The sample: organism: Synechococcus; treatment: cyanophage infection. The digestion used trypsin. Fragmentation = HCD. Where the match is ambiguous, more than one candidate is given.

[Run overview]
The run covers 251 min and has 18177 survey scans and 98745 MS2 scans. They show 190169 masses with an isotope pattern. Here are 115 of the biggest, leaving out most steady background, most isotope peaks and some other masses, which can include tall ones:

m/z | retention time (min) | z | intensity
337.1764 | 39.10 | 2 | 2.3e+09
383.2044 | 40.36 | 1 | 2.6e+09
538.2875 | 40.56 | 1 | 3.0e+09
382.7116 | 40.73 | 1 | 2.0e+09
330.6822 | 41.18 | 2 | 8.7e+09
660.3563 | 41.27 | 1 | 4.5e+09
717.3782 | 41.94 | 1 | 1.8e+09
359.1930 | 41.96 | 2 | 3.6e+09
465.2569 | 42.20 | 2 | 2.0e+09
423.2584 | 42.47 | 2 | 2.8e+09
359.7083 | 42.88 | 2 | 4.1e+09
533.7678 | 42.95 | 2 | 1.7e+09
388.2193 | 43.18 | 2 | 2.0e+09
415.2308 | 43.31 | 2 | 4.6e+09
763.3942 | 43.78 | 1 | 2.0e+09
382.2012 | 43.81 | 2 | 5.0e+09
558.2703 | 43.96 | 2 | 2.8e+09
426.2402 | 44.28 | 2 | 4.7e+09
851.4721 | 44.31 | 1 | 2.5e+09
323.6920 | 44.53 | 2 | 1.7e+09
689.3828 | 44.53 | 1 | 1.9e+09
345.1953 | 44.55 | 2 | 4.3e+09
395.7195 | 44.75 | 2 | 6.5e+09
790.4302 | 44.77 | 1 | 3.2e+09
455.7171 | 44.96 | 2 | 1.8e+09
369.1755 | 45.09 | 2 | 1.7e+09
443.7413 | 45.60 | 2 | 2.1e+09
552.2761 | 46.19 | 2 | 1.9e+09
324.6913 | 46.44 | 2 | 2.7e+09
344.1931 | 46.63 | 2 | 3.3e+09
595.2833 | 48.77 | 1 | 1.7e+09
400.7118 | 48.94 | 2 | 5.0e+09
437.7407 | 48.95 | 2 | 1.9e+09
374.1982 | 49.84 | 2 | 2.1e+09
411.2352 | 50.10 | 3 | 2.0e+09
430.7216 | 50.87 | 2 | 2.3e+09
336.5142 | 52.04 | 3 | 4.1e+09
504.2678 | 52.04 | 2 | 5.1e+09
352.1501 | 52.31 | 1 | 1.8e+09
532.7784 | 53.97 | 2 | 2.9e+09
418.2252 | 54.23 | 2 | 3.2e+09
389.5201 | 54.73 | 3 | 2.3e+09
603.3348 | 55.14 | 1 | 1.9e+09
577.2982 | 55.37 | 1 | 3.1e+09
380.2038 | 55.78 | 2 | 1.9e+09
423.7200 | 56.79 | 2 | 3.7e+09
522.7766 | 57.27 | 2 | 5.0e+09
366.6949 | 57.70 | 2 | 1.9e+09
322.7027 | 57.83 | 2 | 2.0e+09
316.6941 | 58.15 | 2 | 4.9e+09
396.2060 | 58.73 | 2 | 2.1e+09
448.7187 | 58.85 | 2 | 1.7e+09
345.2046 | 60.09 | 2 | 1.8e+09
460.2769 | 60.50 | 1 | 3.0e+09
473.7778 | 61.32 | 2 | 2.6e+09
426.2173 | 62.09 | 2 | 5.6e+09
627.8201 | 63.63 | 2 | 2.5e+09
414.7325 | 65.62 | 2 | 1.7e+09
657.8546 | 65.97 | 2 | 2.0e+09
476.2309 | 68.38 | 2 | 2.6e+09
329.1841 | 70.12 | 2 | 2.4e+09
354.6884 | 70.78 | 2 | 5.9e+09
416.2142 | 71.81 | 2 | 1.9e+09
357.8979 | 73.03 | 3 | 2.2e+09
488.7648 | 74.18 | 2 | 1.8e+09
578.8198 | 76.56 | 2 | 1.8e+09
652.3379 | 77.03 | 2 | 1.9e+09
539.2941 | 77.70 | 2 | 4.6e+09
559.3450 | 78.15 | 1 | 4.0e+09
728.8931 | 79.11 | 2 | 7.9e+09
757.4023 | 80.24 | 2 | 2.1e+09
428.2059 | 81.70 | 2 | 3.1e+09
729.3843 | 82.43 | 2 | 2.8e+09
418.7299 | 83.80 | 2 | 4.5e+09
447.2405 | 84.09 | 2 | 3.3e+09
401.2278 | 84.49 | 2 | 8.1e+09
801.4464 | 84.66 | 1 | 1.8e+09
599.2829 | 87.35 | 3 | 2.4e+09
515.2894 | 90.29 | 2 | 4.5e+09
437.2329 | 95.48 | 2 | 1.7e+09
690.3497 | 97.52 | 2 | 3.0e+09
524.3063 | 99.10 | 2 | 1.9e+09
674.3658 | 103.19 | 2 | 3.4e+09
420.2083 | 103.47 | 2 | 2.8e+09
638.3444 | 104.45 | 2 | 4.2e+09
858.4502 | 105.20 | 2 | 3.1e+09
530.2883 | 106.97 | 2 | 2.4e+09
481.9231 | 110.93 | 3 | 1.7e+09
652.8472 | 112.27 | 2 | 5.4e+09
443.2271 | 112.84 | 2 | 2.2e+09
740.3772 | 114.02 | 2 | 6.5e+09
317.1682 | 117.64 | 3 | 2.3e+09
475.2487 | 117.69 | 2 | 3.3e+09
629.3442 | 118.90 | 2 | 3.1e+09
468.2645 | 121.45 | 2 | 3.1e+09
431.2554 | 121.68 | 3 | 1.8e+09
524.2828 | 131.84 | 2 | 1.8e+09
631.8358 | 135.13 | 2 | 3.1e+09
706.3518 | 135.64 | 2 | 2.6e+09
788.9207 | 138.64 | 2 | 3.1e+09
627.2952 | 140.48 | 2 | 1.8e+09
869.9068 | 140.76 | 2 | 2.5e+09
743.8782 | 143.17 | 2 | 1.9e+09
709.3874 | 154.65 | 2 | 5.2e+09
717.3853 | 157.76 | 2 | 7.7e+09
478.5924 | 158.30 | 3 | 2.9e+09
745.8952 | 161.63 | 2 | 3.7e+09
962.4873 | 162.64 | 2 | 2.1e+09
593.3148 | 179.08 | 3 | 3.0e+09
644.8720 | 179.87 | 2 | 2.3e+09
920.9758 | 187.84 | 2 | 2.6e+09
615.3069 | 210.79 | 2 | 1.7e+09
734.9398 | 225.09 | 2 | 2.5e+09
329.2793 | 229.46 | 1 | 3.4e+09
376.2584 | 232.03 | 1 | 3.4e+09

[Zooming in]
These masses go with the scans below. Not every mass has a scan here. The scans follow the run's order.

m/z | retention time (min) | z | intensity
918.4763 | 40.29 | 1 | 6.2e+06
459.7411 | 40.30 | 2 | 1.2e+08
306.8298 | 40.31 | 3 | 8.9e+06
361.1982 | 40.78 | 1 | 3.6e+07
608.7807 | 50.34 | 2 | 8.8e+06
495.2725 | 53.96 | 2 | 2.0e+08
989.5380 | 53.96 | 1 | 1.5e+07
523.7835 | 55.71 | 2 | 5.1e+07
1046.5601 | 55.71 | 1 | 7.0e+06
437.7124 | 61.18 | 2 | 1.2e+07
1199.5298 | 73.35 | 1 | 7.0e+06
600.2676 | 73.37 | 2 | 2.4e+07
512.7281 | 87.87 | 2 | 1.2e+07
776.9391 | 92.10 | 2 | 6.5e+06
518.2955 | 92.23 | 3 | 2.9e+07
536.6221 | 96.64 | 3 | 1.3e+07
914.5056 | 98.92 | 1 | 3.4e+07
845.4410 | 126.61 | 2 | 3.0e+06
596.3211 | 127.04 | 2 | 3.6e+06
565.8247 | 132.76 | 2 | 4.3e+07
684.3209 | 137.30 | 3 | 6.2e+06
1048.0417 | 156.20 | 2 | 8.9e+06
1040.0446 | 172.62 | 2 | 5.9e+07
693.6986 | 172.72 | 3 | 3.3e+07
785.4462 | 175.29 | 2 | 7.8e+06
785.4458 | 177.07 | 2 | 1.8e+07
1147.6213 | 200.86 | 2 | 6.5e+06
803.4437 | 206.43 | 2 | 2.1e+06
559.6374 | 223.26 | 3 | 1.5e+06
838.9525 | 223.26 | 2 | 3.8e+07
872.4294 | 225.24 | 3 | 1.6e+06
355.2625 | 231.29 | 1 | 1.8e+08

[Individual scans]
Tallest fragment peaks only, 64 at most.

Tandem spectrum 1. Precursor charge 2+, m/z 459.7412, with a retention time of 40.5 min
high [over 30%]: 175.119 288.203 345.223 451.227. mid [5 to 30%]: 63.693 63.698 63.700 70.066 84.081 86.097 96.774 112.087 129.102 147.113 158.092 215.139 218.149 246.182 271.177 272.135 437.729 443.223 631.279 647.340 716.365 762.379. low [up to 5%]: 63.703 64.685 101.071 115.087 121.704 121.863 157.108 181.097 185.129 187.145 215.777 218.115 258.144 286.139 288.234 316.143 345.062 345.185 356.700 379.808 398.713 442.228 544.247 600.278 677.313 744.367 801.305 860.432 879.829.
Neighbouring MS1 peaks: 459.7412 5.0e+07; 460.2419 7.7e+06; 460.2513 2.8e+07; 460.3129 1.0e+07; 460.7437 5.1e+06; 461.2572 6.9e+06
Marked peaks: y1 (175.119), y2 (288.203), y7 (762.379), b2 (272.135), b5 (544.247), b6 (631.279), b6++ (316.143), b7 (744.367), y1-H2O (157.108), y1-NH3 (158.092), y2-NH3 (271.177), a3 (345.185), a7 (716.365), precursor-NH3++ (451.227), immonium L/I (86.097), immonium R-NH3 (112.087)
Top hit: RDTGNSIR, 0.98

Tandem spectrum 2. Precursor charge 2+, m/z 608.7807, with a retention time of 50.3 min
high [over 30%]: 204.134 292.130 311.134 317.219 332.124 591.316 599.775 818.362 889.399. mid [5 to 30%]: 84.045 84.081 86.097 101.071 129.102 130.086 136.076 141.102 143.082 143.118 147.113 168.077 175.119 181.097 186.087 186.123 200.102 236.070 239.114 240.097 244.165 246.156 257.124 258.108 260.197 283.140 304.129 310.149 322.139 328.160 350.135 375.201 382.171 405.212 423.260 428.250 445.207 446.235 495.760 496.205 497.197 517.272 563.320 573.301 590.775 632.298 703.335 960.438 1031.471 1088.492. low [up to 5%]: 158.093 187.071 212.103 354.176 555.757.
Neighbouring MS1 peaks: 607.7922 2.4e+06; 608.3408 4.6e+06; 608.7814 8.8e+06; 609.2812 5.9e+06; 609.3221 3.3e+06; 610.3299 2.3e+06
Marked peaks: y1 (175.119), y2 (246.156), y4 (446.235), y5 (517.272), y6 (632.298), y7 (703.335), y8 (818.362), y9 (889.399), y9++ (445.207), y10 (960.438), y11 (1031.471), y12 (1088.492), b2 (186.087), b3 (257.124), b4 (328.160), b2-H2O (168.077), b3-H2O (239.114), b3-NH3 (240.097), b4-H2O (310.149), b4-NH3 (311.134), b5-NH3 (382.171), b6-NH3 (497.197), a1 (101.071), a2 (158.093), precursor-H2O++ (599.775), int(AA) (143.082), int(AD) (187.071), int(GAA) (200.102), int(AAD) (258.108), immonium E-H2O (84.045)
Top hit: QGAAADADAEAAR, 0.99

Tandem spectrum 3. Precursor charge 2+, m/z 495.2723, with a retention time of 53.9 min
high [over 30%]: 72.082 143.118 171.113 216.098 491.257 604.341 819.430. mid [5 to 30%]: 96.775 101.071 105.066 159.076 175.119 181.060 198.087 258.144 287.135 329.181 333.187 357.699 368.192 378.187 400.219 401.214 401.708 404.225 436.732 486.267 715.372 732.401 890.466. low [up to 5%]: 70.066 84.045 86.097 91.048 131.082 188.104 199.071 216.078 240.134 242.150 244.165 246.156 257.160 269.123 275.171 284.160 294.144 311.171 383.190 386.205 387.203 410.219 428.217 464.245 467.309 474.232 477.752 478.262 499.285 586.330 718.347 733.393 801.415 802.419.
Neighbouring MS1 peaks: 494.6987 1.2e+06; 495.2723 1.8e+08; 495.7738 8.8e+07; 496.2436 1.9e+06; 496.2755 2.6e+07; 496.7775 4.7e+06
Marked peaks: y1 (175.119), y2 (246.156), y3 (333.187), y4 (404.225), y5 (491.257), y6 (604.341), y7 (732.401), y8 (819.430), y8++ (410.219), y9 (890.466), b2 (171.113), b3 (258.144), b4 (386.205), b5 (499.285), y4-NH3 (387.203), y5-NH3 (474.232), y7-NH3 (715.372), y7-H2O++ (357.699), y8-H2O (801.415), y8-H2O++ (401.214), y8-NH3++ (401.708), y9-H2O++ (436.732), b3-H2O (240.134), b4-H2O (368.192), a2 (143.118), precursor-H2O++ (486.267), int(AS-CO) (131.082), int(AS) (159.076), int(SQ-CO) (188.104), int(SQ-H2O) (198.087), int(SQ) (216.098), int(QL) (242.150), int(ASQ-H2O) (269.123), int(ASQ) (287.135), int(SQL-H2O) (311.171), int(SQL) (329.181), int(ASQL) (400.219), immonium V (72.082), immonium Q-NH3 (84.045), immonium L/I (86.097), immonium Q (101.071)
Top hit: VASQLSASAR, 0.99

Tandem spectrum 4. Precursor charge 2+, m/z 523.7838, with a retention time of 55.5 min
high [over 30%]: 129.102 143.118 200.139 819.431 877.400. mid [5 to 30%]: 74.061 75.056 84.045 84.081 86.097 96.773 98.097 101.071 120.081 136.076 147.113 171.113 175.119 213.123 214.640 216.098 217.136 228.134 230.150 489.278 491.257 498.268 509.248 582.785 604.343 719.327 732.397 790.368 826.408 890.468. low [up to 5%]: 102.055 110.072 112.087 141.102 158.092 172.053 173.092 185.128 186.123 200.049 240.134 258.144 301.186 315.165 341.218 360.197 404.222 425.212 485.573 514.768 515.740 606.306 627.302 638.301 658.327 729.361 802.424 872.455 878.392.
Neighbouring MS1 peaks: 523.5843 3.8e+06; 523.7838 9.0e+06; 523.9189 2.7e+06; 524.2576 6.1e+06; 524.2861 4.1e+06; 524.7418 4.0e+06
Relative to scan 3, this peptide measures about 57.02 Da heavier. Recurring here: that scan's y1, y4, y5, y6, y7, y8 and y9. Moved by the same mass: scan 3's b2 to 228.134, b3 to 315.165.
Marked peaks: y1 (175.119), y4 (404.222), y5 (491.257), y6 (604.343), y7 (732.397), y8 (819.431), y9 (890.468), b2 (228.134), b3 (315.165), b9 (872.455), y1-NH3 (158.092), b4-H2O (425.212), a1 (129.102), a2 (200.139), int(SQ) (216.098), immonium Q-NH3 (84.045), immonium L/I (86.097), immonium Q (101.071), immonium R-NH3 (112.087)
Top hit: [+57.0215]-VASQLSASAR, 0.85

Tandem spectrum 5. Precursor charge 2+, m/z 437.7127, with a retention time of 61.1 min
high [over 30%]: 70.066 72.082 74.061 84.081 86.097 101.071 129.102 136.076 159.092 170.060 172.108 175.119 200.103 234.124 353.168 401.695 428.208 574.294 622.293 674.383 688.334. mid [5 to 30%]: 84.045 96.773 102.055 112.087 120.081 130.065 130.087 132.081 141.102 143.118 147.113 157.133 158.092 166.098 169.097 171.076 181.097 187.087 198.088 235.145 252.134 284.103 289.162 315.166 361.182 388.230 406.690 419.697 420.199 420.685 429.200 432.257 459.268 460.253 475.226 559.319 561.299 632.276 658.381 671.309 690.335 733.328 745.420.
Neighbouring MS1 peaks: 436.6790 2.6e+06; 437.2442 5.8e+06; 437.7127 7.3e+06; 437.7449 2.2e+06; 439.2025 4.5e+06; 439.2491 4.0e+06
Marked peaks: y1 (175.119), y2 (289.162), y3 (388.230), y4 (459.268), y5 (574.294), y6 (688.334), y1-NH3 (158.092), y6-NH3 (671.309), b2-NH3 (284.103), precursor-NH3++ (429.200), immonium V (72.082), immonium R-NH3 (112.087), immonium W (159.092)
Top hit: WNDAVNR, 0.99

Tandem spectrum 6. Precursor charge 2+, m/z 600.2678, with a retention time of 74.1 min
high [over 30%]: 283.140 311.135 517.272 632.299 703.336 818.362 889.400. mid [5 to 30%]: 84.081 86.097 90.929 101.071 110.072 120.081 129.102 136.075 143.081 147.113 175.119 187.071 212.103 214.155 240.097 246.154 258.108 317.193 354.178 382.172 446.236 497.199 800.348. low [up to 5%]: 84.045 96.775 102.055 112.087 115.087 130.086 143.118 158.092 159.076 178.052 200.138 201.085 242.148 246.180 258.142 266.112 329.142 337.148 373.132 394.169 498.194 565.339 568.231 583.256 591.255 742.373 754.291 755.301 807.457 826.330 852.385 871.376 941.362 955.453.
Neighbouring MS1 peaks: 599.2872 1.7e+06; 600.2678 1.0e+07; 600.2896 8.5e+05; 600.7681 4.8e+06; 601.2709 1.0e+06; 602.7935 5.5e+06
Compared with scan 2, this peptide measures about 17.03 Da lighter. Shared peaks include that scan's y1, y2, y4, y5, y6, y7, y8 and y9. Moved by the same mass: scan 2's b3 to 240.097, b4 to 311.135.
Marked peaks: y1 (175.119), y2 (246.154), y3 (317.193), y4 (446.236), y5 (517.272), y6 (632.299), y7 (703.336), y8 (818.362), y9 (889.400), b3 (240.097), b4 (311.135), b5 (382.172), b6 (497.199), b7 (568.231), y1-NH3 (158.092), y8-H2O (800.348), a1 (84.045), a3 (212.103), a4 (283.140), a5 (354.178), int(AA-CO) (115.087), int(AA) (143.081), int(AD-CO) (159.076), int(AD) (187.071), int(AE) (201.085), int(AAD) (258.108), int(AAAD) (329.142), int(ADAD) (373.132), immonium Q (101.071), immonium E (102.055), immonium R-NH3 (112.087)
Top hit: [-17.0265]-QGAAADADAEAAR, 0.99

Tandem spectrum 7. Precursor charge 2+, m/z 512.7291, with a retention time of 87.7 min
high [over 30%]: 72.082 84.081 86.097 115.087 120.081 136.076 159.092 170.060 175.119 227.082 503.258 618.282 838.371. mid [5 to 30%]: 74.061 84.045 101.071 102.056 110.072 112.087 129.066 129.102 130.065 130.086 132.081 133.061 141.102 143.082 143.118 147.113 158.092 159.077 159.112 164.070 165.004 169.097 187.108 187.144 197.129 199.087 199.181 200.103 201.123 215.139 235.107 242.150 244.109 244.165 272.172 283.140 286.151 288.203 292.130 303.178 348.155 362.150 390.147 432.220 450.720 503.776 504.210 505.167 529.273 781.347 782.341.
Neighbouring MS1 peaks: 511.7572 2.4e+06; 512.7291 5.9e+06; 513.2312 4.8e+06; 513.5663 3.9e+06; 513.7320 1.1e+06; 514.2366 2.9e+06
Marked peaks: y1 (175.119), y2 (303.178), y3 (432.220), y4 (503.258), y5 (618.282), y6 (781.347), y7 (838.371), b2 (244.109), y1-NH3 (158.092), y2-NH3 (286.151), precursor-NH3++ (504.210), immonium E-H2O (84.045), immonium Q (101.071), immonium E (102.056), immonium R-NH3 (112.087), immonium Y (136.076), immonium W (159.092)
Top hit: WGYDAEQR, 0.99

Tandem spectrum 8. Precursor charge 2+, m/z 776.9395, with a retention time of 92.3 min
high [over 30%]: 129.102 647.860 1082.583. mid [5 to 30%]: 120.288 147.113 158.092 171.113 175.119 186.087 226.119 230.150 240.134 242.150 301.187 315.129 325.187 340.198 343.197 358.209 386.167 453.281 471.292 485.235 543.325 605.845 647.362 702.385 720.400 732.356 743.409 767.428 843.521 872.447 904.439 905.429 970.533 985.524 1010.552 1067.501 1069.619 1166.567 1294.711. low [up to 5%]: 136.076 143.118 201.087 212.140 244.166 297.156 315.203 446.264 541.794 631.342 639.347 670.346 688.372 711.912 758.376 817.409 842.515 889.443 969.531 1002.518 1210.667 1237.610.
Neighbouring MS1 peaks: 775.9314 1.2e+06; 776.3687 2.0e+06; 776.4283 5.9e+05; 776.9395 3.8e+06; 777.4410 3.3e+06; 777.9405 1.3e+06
Marked peaks: y1 (175.119), y5 (543.325), y7 (743.409), y8 (872.447), y9 (985.524), y10 (1082.583), y10++ (541.794), y11++ (605.845), y14++ (720.400), b2 (171.113), b3 (242.150), b4 (343.197), b5 (471.292), b10 (1010.552), y1-NH3 (158.092), y12-NH3 (1294.711), y12-H2O++ (647.362), b4-H2O (325.187), b5-H2O (453.281), a2 (143.118), a4 (315.203), int(EA) (201.087), int(TK-H2O) (212.140), int(TK) (230.150), int(ATK) (301.187), int(GATK) (358.209)
Top hit: IGATKPLEAEPGTIR, 0.99

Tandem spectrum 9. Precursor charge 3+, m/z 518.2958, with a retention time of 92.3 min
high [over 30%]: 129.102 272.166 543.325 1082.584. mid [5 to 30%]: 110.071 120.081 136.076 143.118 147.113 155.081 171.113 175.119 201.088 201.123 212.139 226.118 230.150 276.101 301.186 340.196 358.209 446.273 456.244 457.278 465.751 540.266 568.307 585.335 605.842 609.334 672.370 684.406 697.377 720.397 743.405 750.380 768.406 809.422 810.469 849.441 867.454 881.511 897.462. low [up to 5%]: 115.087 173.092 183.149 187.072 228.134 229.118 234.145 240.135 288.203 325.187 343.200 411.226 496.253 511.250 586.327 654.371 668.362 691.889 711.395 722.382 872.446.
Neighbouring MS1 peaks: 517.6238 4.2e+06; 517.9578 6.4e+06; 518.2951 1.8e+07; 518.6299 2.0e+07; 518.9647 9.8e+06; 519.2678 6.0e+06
The same neutral mass as scan 8, at another charge and at about the same time. The peaks in common include scan 8's b4, y1, y5, y7, y8, y10, y11++ and y14++.
Marked peaks: y1 (175.119), y2 (288.203), y4 (446.273), y5 (543.325), y5++ (272.166), y6 (672.370), y7 (743.405), y8 (872.446), y10 (1082.584), y11++ (605.842), y13++ (691.889), y14++ (720.397), b2 (171.113), b4 (343.200), b8 (810.469), b9 (881.511), y14-H2O++ (711.395), b4-H2O (325.187), a2 (143.118), int(PG) (155.081), int(AT) (173.092), int(EA) (201.088), int(TK-H2O) (212.139), int(TK) (230.150), int(ATK) (301.186), int(GATK) (358.209), int(PLEA) (411.226), int(PLEAE) (540.266)
Top hit: IGATKPLEAEPGTIR, 0.99

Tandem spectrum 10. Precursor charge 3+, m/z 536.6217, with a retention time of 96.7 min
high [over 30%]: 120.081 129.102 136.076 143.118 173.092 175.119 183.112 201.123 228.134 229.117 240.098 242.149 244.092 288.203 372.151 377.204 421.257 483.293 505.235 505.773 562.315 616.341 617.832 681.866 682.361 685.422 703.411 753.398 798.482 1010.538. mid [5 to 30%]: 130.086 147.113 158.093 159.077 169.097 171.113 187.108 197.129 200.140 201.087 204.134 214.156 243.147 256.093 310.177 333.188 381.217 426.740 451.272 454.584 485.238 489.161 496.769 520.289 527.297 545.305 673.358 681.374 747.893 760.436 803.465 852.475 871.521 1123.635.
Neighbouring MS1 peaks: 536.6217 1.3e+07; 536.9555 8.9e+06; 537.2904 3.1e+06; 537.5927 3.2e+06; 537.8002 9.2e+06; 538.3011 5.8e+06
Marked peaks: y1 (175.119), y2 (288.203), y4 (545.305), y5 (616.341), y6 (753.398), y6++ (377.204), y7 (852.475), y7++ (426.740), y9 (1010.538), y9++ (505.773), y10 (1123.635), y10++ (562.315), y13++ (747.893), b2 (229.117), b4 (485.238), b9++ (496.769), y1-NH3 (158.093), y4-H2O (527.297), y11-NH3++ (617.832), y12-H2O++ (681.374), y12-NH3++ (681.866), a2 (201.123), int(IG-CO) (143.118), int(GT) (159.077), int(IG) (171.113), int(QI-CO) (214.156), int(QI) (242.149), int(DQ) (244.092), int(DQQ) (372.151), y12-NH3++ iso1 (682.361)
Top hit: LDQQIGTVHAQELR, 0.99

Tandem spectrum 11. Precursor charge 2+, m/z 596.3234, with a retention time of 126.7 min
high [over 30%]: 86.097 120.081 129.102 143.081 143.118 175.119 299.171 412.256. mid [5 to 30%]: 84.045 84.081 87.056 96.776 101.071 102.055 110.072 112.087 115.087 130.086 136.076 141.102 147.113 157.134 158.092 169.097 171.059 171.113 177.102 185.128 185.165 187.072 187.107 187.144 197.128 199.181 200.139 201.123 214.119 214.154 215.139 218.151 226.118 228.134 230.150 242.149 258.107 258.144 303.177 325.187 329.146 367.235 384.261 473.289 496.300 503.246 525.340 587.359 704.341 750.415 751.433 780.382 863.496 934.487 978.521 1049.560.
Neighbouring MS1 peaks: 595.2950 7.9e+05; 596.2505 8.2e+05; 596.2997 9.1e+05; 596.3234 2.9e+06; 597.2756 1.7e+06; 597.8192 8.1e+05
Marked peaks: y1 (147.113), y2 (218.151), y6 (750.415), y7 (863.496), y8 (978.521), y9 (1049.560), b2 (143.081), b3 (214.119), b4 (329.146), y1-H2O (129.102), y1-NH3 (130.086), y2-H2O (200.139), y2-NH3 (201.123), a2 (115.087), int(AAD) (258.107), immonium Q-NH3 (84.045), immonium K-NH3 (84.081), immonium L/I (86.097), immonium Q (101.071), immonium Y (136.076)
Top hit: AAADLYQQLAK, 0.99

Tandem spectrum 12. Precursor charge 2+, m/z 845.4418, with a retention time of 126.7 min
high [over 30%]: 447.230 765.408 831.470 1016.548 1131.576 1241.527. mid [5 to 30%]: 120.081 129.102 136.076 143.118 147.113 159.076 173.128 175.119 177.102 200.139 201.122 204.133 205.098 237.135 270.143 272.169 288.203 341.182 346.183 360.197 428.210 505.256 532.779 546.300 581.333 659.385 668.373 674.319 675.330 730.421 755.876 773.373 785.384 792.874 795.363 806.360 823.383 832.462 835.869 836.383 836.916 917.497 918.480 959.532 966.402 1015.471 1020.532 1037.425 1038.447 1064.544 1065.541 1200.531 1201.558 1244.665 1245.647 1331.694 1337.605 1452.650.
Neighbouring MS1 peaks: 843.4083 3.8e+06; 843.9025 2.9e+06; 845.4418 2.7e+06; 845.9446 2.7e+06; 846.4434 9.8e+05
Marked peaks: y1 (175.119), y4 (346.183), y5 (447.230), y6 (546.300), y7 (659.385), y8 (730.421), y9 (831.470), y10 (959.532), y11 (1016.548), y12 (1131.576), y13 (1244.665), y14 (1331.694), b2 (201.122), b3-H2O (270.143), b4-H2O (341.182), b5-H2O (428.210), a2 (173.128)
Top hit: LSSASLDGQTALVTGGGR, 0.99

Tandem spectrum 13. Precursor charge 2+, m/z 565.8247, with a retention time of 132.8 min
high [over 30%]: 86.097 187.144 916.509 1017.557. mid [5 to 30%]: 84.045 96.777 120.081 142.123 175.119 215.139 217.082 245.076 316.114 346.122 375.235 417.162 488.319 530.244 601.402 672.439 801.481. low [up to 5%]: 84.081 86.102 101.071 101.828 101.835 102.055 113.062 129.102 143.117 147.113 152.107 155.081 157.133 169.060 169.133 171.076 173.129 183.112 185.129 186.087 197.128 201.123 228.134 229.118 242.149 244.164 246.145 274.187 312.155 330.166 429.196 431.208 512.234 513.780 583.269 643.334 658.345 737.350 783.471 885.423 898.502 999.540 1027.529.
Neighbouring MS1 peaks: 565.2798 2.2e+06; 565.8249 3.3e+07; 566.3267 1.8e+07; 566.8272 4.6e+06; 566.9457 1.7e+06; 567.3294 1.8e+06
Marked peaks: y1 (175.119), y2 (274.187), y3 (375.235), y4 (488.319), y5 (601.402), y6 (672.439), y7 (801.481), y8 (916.509), y9 (1017.557), b2 (215.139), b3 (330.166), b5 (530.244), b6 (643.334), y7-H2O (783.471), y8-H2O (898.502), y9-H2O (999.540), b2-H2O (197.128), b3-H2O (312.155), b5-H2O (512.234), a2 (187.144), int(AL-CO) (157.133), int(TV-CO) (173.129), int(TV-H2O) (183.112), int(AL) (185.129), int(TV) (201.123), int(TD) (217.082), int(DE) (245.076), int(DEA) (316.114), int(TDE) (346.122), int(TDEA) (417.162), int(DEAL) (429.196), immonium E-H2O (84.045), immonium L/I (86.097), immonium E (102.055)
Top hit: ITDEALLTVR, 0.99

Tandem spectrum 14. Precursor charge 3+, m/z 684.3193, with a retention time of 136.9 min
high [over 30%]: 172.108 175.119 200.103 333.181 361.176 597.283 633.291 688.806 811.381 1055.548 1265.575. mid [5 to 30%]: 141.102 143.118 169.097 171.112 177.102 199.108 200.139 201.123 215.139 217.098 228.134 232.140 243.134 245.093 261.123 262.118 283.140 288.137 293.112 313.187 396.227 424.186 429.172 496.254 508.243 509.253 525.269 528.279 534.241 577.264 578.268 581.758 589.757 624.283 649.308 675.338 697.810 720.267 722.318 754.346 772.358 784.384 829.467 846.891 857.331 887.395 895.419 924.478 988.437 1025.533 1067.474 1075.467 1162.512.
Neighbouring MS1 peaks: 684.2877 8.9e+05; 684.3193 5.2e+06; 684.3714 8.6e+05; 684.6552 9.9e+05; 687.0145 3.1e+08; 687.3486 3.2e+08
Marked peaks: y1 (175.119), y2 (232.140), y7 (857.331), y7++ (429.172), y9 (1067.474), y9++ (534.241), y11 (1265.575), y11++ (633.291), y12++ (697.810), y13++ (754.346), y14++ (811.381), y15++ (846.891), y16++ (895.419), y16+++ (597.283), b2 (262.118), y11-H2O++ (624.283), y12-H2O++ (688.806), b2-NH3 (245.093), int(NPA) (283.140), int(PANLE) (525.269)
Top hit: FNPANLEPTPLHEDEDGR, 0.99

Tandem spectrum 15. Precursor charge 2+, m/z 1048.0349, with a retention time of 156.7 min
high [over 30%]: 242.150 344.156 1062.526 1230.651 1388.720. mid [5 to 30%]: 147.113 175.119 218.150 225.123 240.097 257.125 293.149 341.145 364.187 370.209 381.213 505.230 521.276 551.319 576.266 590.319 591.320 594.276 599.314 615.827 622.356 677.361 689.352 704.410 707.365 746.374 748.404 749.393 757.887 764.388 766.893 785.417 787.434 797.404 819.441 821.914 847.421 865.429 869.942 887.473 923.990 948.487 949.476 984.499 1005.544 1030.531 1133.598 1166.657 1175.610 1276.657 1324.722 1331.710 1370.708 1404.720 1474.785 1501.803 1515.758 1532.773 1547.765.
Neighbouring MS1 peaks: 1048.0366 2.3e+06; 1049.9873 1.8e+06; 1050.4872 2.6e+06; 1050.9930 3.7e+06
Marked peaks: -
Top hit: no peptide assigned

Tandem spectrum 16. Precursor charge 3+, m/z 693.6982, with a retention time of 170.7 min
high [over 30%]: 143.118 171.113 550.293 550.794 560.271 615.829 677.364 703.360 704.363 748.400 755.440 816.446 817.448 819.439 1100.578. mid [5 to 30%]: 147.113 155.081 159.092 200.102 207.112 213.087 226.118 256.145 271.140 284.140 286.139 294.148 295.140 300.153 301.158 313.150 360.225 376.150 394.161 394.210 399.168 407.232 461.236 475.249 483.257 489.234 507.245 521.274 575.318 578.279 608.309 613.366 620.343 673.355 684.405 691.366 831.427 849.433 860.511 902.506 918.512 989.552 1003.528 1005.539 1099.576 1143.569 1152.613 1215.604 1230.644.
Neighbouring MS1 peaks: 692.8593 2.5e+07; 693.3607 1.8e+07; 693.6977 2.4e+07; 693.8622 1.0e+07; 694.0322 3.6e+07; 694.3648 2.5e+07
Marked peaks: y1 (147.113), y2 (294.148), y3 (407.232), y4 (521.274), y5 (620.343), y6 (677.364), y8 (819.439), y9 (918.512), y10 (1005.539), y13 (1230.644), y13++ (615.829), b3 (394.161), b4 (507.245), b5 (578.279), b6 (691.366), b8 (849.433), y6-CH4SO (613.366), y7-CH4SO (684.405), y8-CH4SO (755.440), b2-H2O (213.087), b3-H2O (376.150), b4-H2O (489.234), b5-H2O (560.271), b6-H2O (673.355), b8-H2O (831.427), b12-H2O (1143.569), int(PG) (155.081), int(AAG) (200.102), int(PGA) (226.118), int(GVN) (271.140), int(GTPG) (313.150), int(PGASVA) (483.257)
Top hit: ETYLALGTPGASVAAGVNLM[+15.9949]K, 0.99
Further peaks fit a co-eluting peptide: GLDPWIEVDGGVK, 2+, precursor 692.86. Ions: b2 (171.113), b3 (286.139), y4 (360.225), y5 (475.249), y7 (703.360), y8 (816.446), y10 (1099.576)

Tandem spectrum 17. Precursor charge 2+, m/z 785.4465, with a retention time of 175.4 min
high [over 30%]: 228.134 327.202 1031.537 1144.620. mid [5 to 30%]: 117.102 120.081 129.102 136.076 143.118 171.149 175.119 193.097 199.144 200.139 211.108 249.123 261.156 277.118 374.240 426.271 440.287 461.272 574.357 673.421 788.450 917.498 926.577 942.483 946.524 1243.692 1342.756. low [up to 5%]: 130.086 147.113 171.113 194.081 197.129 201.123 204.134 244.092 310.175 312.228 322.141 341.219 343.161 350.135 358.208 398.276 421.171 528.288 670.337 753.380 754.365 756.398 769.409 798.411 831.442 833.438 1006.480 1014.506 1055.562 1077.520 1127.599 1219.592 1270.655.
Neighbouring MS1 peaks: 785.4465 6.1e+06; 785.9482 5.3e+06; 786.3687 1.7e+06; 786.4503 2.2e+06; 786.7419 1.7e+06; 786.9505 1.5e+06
Marked peaks: -
Top hit: no reliable match

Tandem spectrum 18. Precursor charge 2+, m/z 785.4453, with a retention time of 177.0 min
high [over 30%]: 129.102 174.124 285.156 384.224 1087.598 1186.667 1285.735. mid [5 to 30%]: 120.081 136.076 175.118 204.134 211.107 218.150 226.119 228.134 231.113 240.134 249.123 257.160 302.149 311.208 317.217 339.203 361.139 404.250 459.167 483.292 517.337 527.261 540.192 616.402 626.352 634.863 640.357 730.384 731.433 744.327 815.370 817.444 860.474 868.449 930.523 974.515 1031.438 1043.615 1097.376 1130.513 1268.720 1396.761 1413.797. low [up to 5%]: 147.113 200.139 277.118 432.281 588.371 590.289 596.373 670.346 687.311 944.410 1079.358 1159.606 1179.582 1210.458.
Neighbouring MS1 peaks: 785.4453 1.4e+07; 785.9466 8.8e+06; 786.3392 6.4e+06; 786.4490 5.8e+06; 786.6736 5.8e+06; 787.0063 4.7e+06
Marked peaks: y1 (147.113), y2 (204.134), y3 (317.217), y4 (404.250), y5 (517.337), y6 (616.402), y7 (731.433), y8 (860.474), y9 (974.515), y10 (1087.598), y11 (1186.667), y12 (1285.735), y13 (1413.797), b2 (285.156), b3 (384.224), b4 (483.292), b5 (596.373), y12-NH3 (1268.720), y12-NH3++ (634.863), y13-NH3 (1396.761), a1 (129.102), a2 (257.160), int(QV-CO) (200.139), int(QV) (228.134)
Top hit: [+57.0215]-VQVVLNEDVLSLGK, 0.85

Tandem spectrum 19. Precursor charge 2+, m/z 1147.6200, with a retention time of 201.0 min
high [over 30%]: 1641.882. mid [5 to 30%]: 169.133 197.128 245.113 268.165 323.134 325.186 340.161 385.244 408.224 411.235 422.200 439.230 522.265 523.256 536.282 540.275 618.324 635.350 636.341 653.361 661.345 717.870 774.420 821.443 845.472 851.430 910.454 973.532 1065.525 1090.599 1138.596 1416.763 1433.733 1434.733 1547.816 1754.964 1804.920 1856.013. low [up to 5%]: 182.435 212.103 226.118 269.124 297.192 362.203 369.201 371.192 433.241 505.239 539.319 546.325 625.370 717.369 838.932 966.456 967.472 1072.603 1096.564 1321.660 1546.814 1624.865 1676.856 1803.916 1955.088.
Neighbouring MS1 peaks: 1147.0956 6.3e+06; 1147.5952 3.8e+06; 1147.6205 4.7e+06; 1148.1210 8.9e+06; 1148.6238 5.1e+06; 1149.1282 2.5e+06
Marked peaks: y4 (362.203), y5 (433.241), y6 (546.325), y7 (661.345), y9 (845.472), y10 (973.532), y11 (1072.603), y15 (1416.763), y17 (1641.882), y17++ (821.443), y18 (1754.964), y19 (1856.013), y20 (1955.088), y23++ (1090.599), b2 (212.103), b3 (269.124), b4 (340.161), b5 (439.230), b6 (540.275), b7 (653.361), y17-NH3 (1624.865), b4-NH3 (323.134), b5-NH3 (422.200), b6-H2O (522.265), b6-NH3 (523.256), b7-H2O (635.350), b7-NH3 (636.341), a5 (411.235), a7 (625.370), int(PQ) (226.118), int(PGAV) (325.186), int(AVTL) (385.244), int(PGAVTL) (539.319)
Top hit: NPGAVTLPQGSSLVQAIDLAGGTK, 0.99

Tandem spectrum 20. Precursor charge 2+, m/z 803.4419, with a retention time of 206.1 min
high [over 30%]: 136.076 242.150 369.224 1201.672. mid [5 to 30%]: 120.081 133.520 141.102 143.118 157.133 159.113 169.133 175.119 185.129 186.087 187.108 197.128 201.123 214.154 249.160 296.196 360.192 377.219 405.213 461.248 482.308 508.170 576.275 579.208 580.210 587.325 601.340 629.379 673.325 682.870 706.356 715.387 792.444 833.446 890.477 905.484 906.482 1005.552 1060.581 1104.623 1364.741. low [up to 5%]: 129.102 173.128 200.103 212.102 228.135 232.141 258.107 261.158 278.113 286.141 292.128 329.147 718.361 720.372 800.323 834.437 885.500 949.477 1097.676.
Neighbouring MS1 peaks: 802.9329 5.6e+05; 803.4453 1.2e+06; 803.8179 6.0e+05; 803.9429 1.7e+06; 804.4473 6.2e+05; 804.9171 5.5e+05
Marked peaks: y1 (175.119), y3 (369.224), y4 (482.308), y5 (629.379), y6 (792.444), y7 (906.482), y8 (1005.552), y9 (1104.623), y10 (1201.672), y11 (1364.741), y11++ (682.870), b3 (242.150), b4 (405.213), b6 (601.340), a3 (214.154), a4 (377.219), int(AL-CO) (157.133), int(PV-CO) (169.133), int(AL) (185.129), int(PV) (197.128), int(FI) (261.158), int(NY) (278.113), int(PVV) (296.196), int(YPV) (360.192), int(PVVNYF) (720.372), immonium F (120.081), immonium Y (136.076)
Top hit: GALYPVVNYFIPPR, 0.99

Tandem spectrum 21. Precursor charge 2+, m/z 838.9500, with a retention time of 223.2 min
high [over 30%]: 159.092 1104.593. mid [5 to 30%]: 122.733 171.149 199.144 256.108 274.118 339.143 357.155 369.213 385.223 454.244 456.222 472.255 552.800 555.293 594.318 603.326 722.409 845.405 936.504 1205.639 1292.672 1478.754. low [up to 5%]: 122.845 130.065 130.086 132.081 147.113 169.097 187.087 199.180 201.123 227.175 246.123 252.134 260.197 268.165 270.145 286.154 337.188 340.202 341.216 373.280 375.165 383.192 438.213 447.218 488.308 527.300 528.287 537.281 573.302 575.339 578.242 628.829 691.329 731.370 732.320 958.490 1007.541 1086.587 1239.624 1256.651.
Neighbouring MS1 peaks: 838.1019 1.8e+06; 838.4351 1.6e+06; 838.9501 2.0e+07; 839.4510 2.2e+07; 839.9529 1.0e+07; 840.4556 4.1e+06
Marked peaks: y1 (147.113), y2 (260.197), y3 (373.280), y4 (488.308), y5 (575.339), y6 (722.409), y8 (936.504), y9 (1007.541), y10 (1104.593), y10++ (552.800), y11 (1205.639), y11++ (603.326), y12 (1292.672), y13 (1478.754), b2 (199.144), b3 (385.223), b4 (472.255), b5 (573.302), y1-NH3 (130.086), y10-H2O (1086.587), y11-H2O++ (594.318), y13-NH3++ (731.370), b4-H2O (454.244), b5-H2O (555.293), a2 (171.149), int(PA) (169.097), int(LL-CO) (199.180), int(LL) (227.175), int(WS-CO) (246.123), int(TPA-H2O) (252.134), int(WS-H2O) (256.108), int(PAV) (268.165), int(TPA) (270.145), int(WS) (274.118), int(VW) (286.154), int(WST-H2O) (357.155), int(TPAV) (369.213), int(WST) (375.165), int(PAVD) (383.192), immonium W (159.092)
Top hit: VVWSTPAVDFSDLLK, 0.99

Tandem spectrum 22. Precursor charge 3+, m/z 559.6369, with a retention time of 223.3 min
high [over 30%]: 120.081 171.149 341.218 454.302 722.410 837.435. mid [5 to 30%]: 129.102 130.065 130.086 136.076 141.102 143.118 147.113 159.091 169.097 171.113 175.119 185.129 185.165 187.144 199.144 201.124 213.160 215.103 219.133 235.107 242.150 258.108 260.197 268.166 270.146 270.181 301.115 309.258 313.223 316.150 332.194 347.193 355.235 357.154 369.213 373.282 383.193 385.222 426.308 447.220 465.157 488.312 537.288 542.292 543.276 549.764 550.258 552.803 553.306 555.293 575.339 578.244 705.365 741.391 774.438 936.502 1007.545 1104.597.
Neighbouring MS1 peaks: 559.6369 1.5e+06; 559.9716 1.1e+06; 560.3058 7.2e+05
The same neutral mass as scan 21, at another charge and at about the same time. Shared peaks include that scan's y3, y4, y5, y6, y8, y9, y10 and y10++.
Marked peaks: y1 (147.113), y2 (260.197), y3 (373.282), y3++ (187.144), y4 (488.312), y5 (575.339), y6 (722.410), y7 (837.435), y8 (936.502), y9 (1007.545), y10 (1104.597), y10++ (552.803), b2 (199.144), b3 (385.222), b7 (741.391), y1-H2O (129.102), y1-NH3 (130.086), b5-H2O (555.293), a2 (171.149), int(PAV) (268.166), int(TPA) (270.146), int(SDL) (316.150), int(TPAV) (369.213), int(PAVD) (383.193), immonium F (120.081), immonium W (159.091), y10++ iso1 (553.306)
Top hit: VVWSTPAVDFSDLLK, 0.99

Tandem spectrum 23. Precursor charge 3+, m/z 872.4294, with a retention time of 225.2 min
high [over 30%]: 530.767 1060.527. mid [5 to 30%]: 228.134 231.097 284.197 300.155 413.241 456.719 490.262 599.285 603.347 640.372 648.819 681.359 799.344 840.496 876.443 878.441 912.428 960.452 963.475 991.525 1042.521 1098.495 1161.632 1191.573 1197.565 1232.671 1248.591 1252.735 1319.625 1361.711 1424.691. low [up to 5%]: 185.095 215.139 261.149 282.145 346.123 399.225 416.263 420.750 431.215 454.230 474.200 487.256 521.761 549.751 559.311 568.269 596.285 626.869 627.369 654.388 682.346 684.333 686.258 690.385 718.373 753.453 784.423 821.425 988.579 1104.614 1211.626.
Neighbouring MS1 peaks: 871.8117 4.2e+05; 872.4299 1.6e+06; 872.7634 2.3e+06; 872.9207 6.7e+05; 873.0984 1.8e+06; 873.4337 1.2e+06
Marked peaks: y4 (490.262), y5 (603.347), y6 (718.373), y8 (876.443), y9 (963.475), y10 (1060.527), y10++ (530.767), y11 (1191.573), y11++ (596.285), y12 (1248.591), y13 (1319.625), b2 (231.097), b3 (346.123), b6 (686.258), b7 (799.344), b8 (912.428), b10 (1098.495), b11 (1197.565), b14 (1424.691), y10-H2O (1042.521), y10-H2O++ (521.761), int(VAG) (228.134), int(IAD) (300.155), int(IADV) (399.225), int(IIAD) (413.241), int(PDQI) (454.230)
Top hit: TEDPDQIIADVVAGMPSGTDLSVER, 0.90

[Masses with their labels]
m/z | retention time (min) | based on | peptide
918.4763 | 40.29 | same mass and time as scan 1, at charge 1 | RDTGNSIR
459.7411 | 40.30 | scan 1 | RDTGNSIR
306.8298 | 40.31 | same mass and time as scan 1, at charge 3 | RDTGNSIR
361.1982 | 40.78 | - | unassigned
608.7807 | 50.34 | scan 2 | QGAAADADAEAAR
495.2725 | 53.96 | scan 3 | VASQLSASAR
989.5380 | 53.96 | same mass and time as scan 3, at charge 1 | VASQLSASAR
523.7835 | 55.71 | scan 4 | [+57.0215]-VASQLSASAR
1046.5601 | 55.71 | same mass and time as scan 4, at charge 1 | [+57.0215]-VASQLSASAR
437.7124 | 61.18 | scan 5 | WNDAVNR
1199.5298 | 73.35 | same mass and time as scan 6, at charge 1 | [-17.0265]-QGAAADADAEAAR
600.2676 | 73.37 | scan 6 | [-17.0265]-QGAAADADAEAAR
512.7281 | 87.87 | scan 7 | WGYDAEQR
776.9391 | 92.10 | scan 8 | IGATKPLEAEPGTIR
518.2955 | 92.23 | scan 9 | IGATKPLEAEPGTIR
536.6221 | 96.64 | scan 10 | LDQQIGTVHAQELR
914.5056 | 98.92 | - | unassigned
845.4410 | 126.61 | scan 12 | LSSASLDGQTALVTGGGR
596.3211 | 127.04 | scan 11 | AAADLYQQLAK
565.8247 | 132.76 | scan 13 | ITDEALLTVR
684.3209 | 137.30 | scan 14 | FNPANLEPTPLHEDEDGR
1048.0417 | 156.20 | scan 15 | unassigned
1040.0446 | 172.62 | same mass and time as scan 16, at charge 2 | ETYLALGTPGASVAAGVNLM[+15.9949]K
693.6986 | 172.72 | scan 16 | ETYLALGTPGASVAAGVNLM[+15.9949]K
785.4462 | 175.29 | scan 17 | unassigned
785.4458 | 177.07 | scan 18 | [+57.0215]-VQVVLNEDVLSLGK
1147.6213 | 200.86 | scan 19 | NPGAVTLPQGSSLVQAIDLAGGTK
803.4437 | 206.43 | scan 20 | GALYPVVNYFIPPR
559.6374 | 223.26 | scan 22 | VVWSTPAVDFSDLLK
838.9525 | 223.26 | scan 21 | VVWSTPAVDFSDLLK
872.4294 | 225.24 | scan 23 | TEDPDQIIADVVAGMPSGTDLSVER
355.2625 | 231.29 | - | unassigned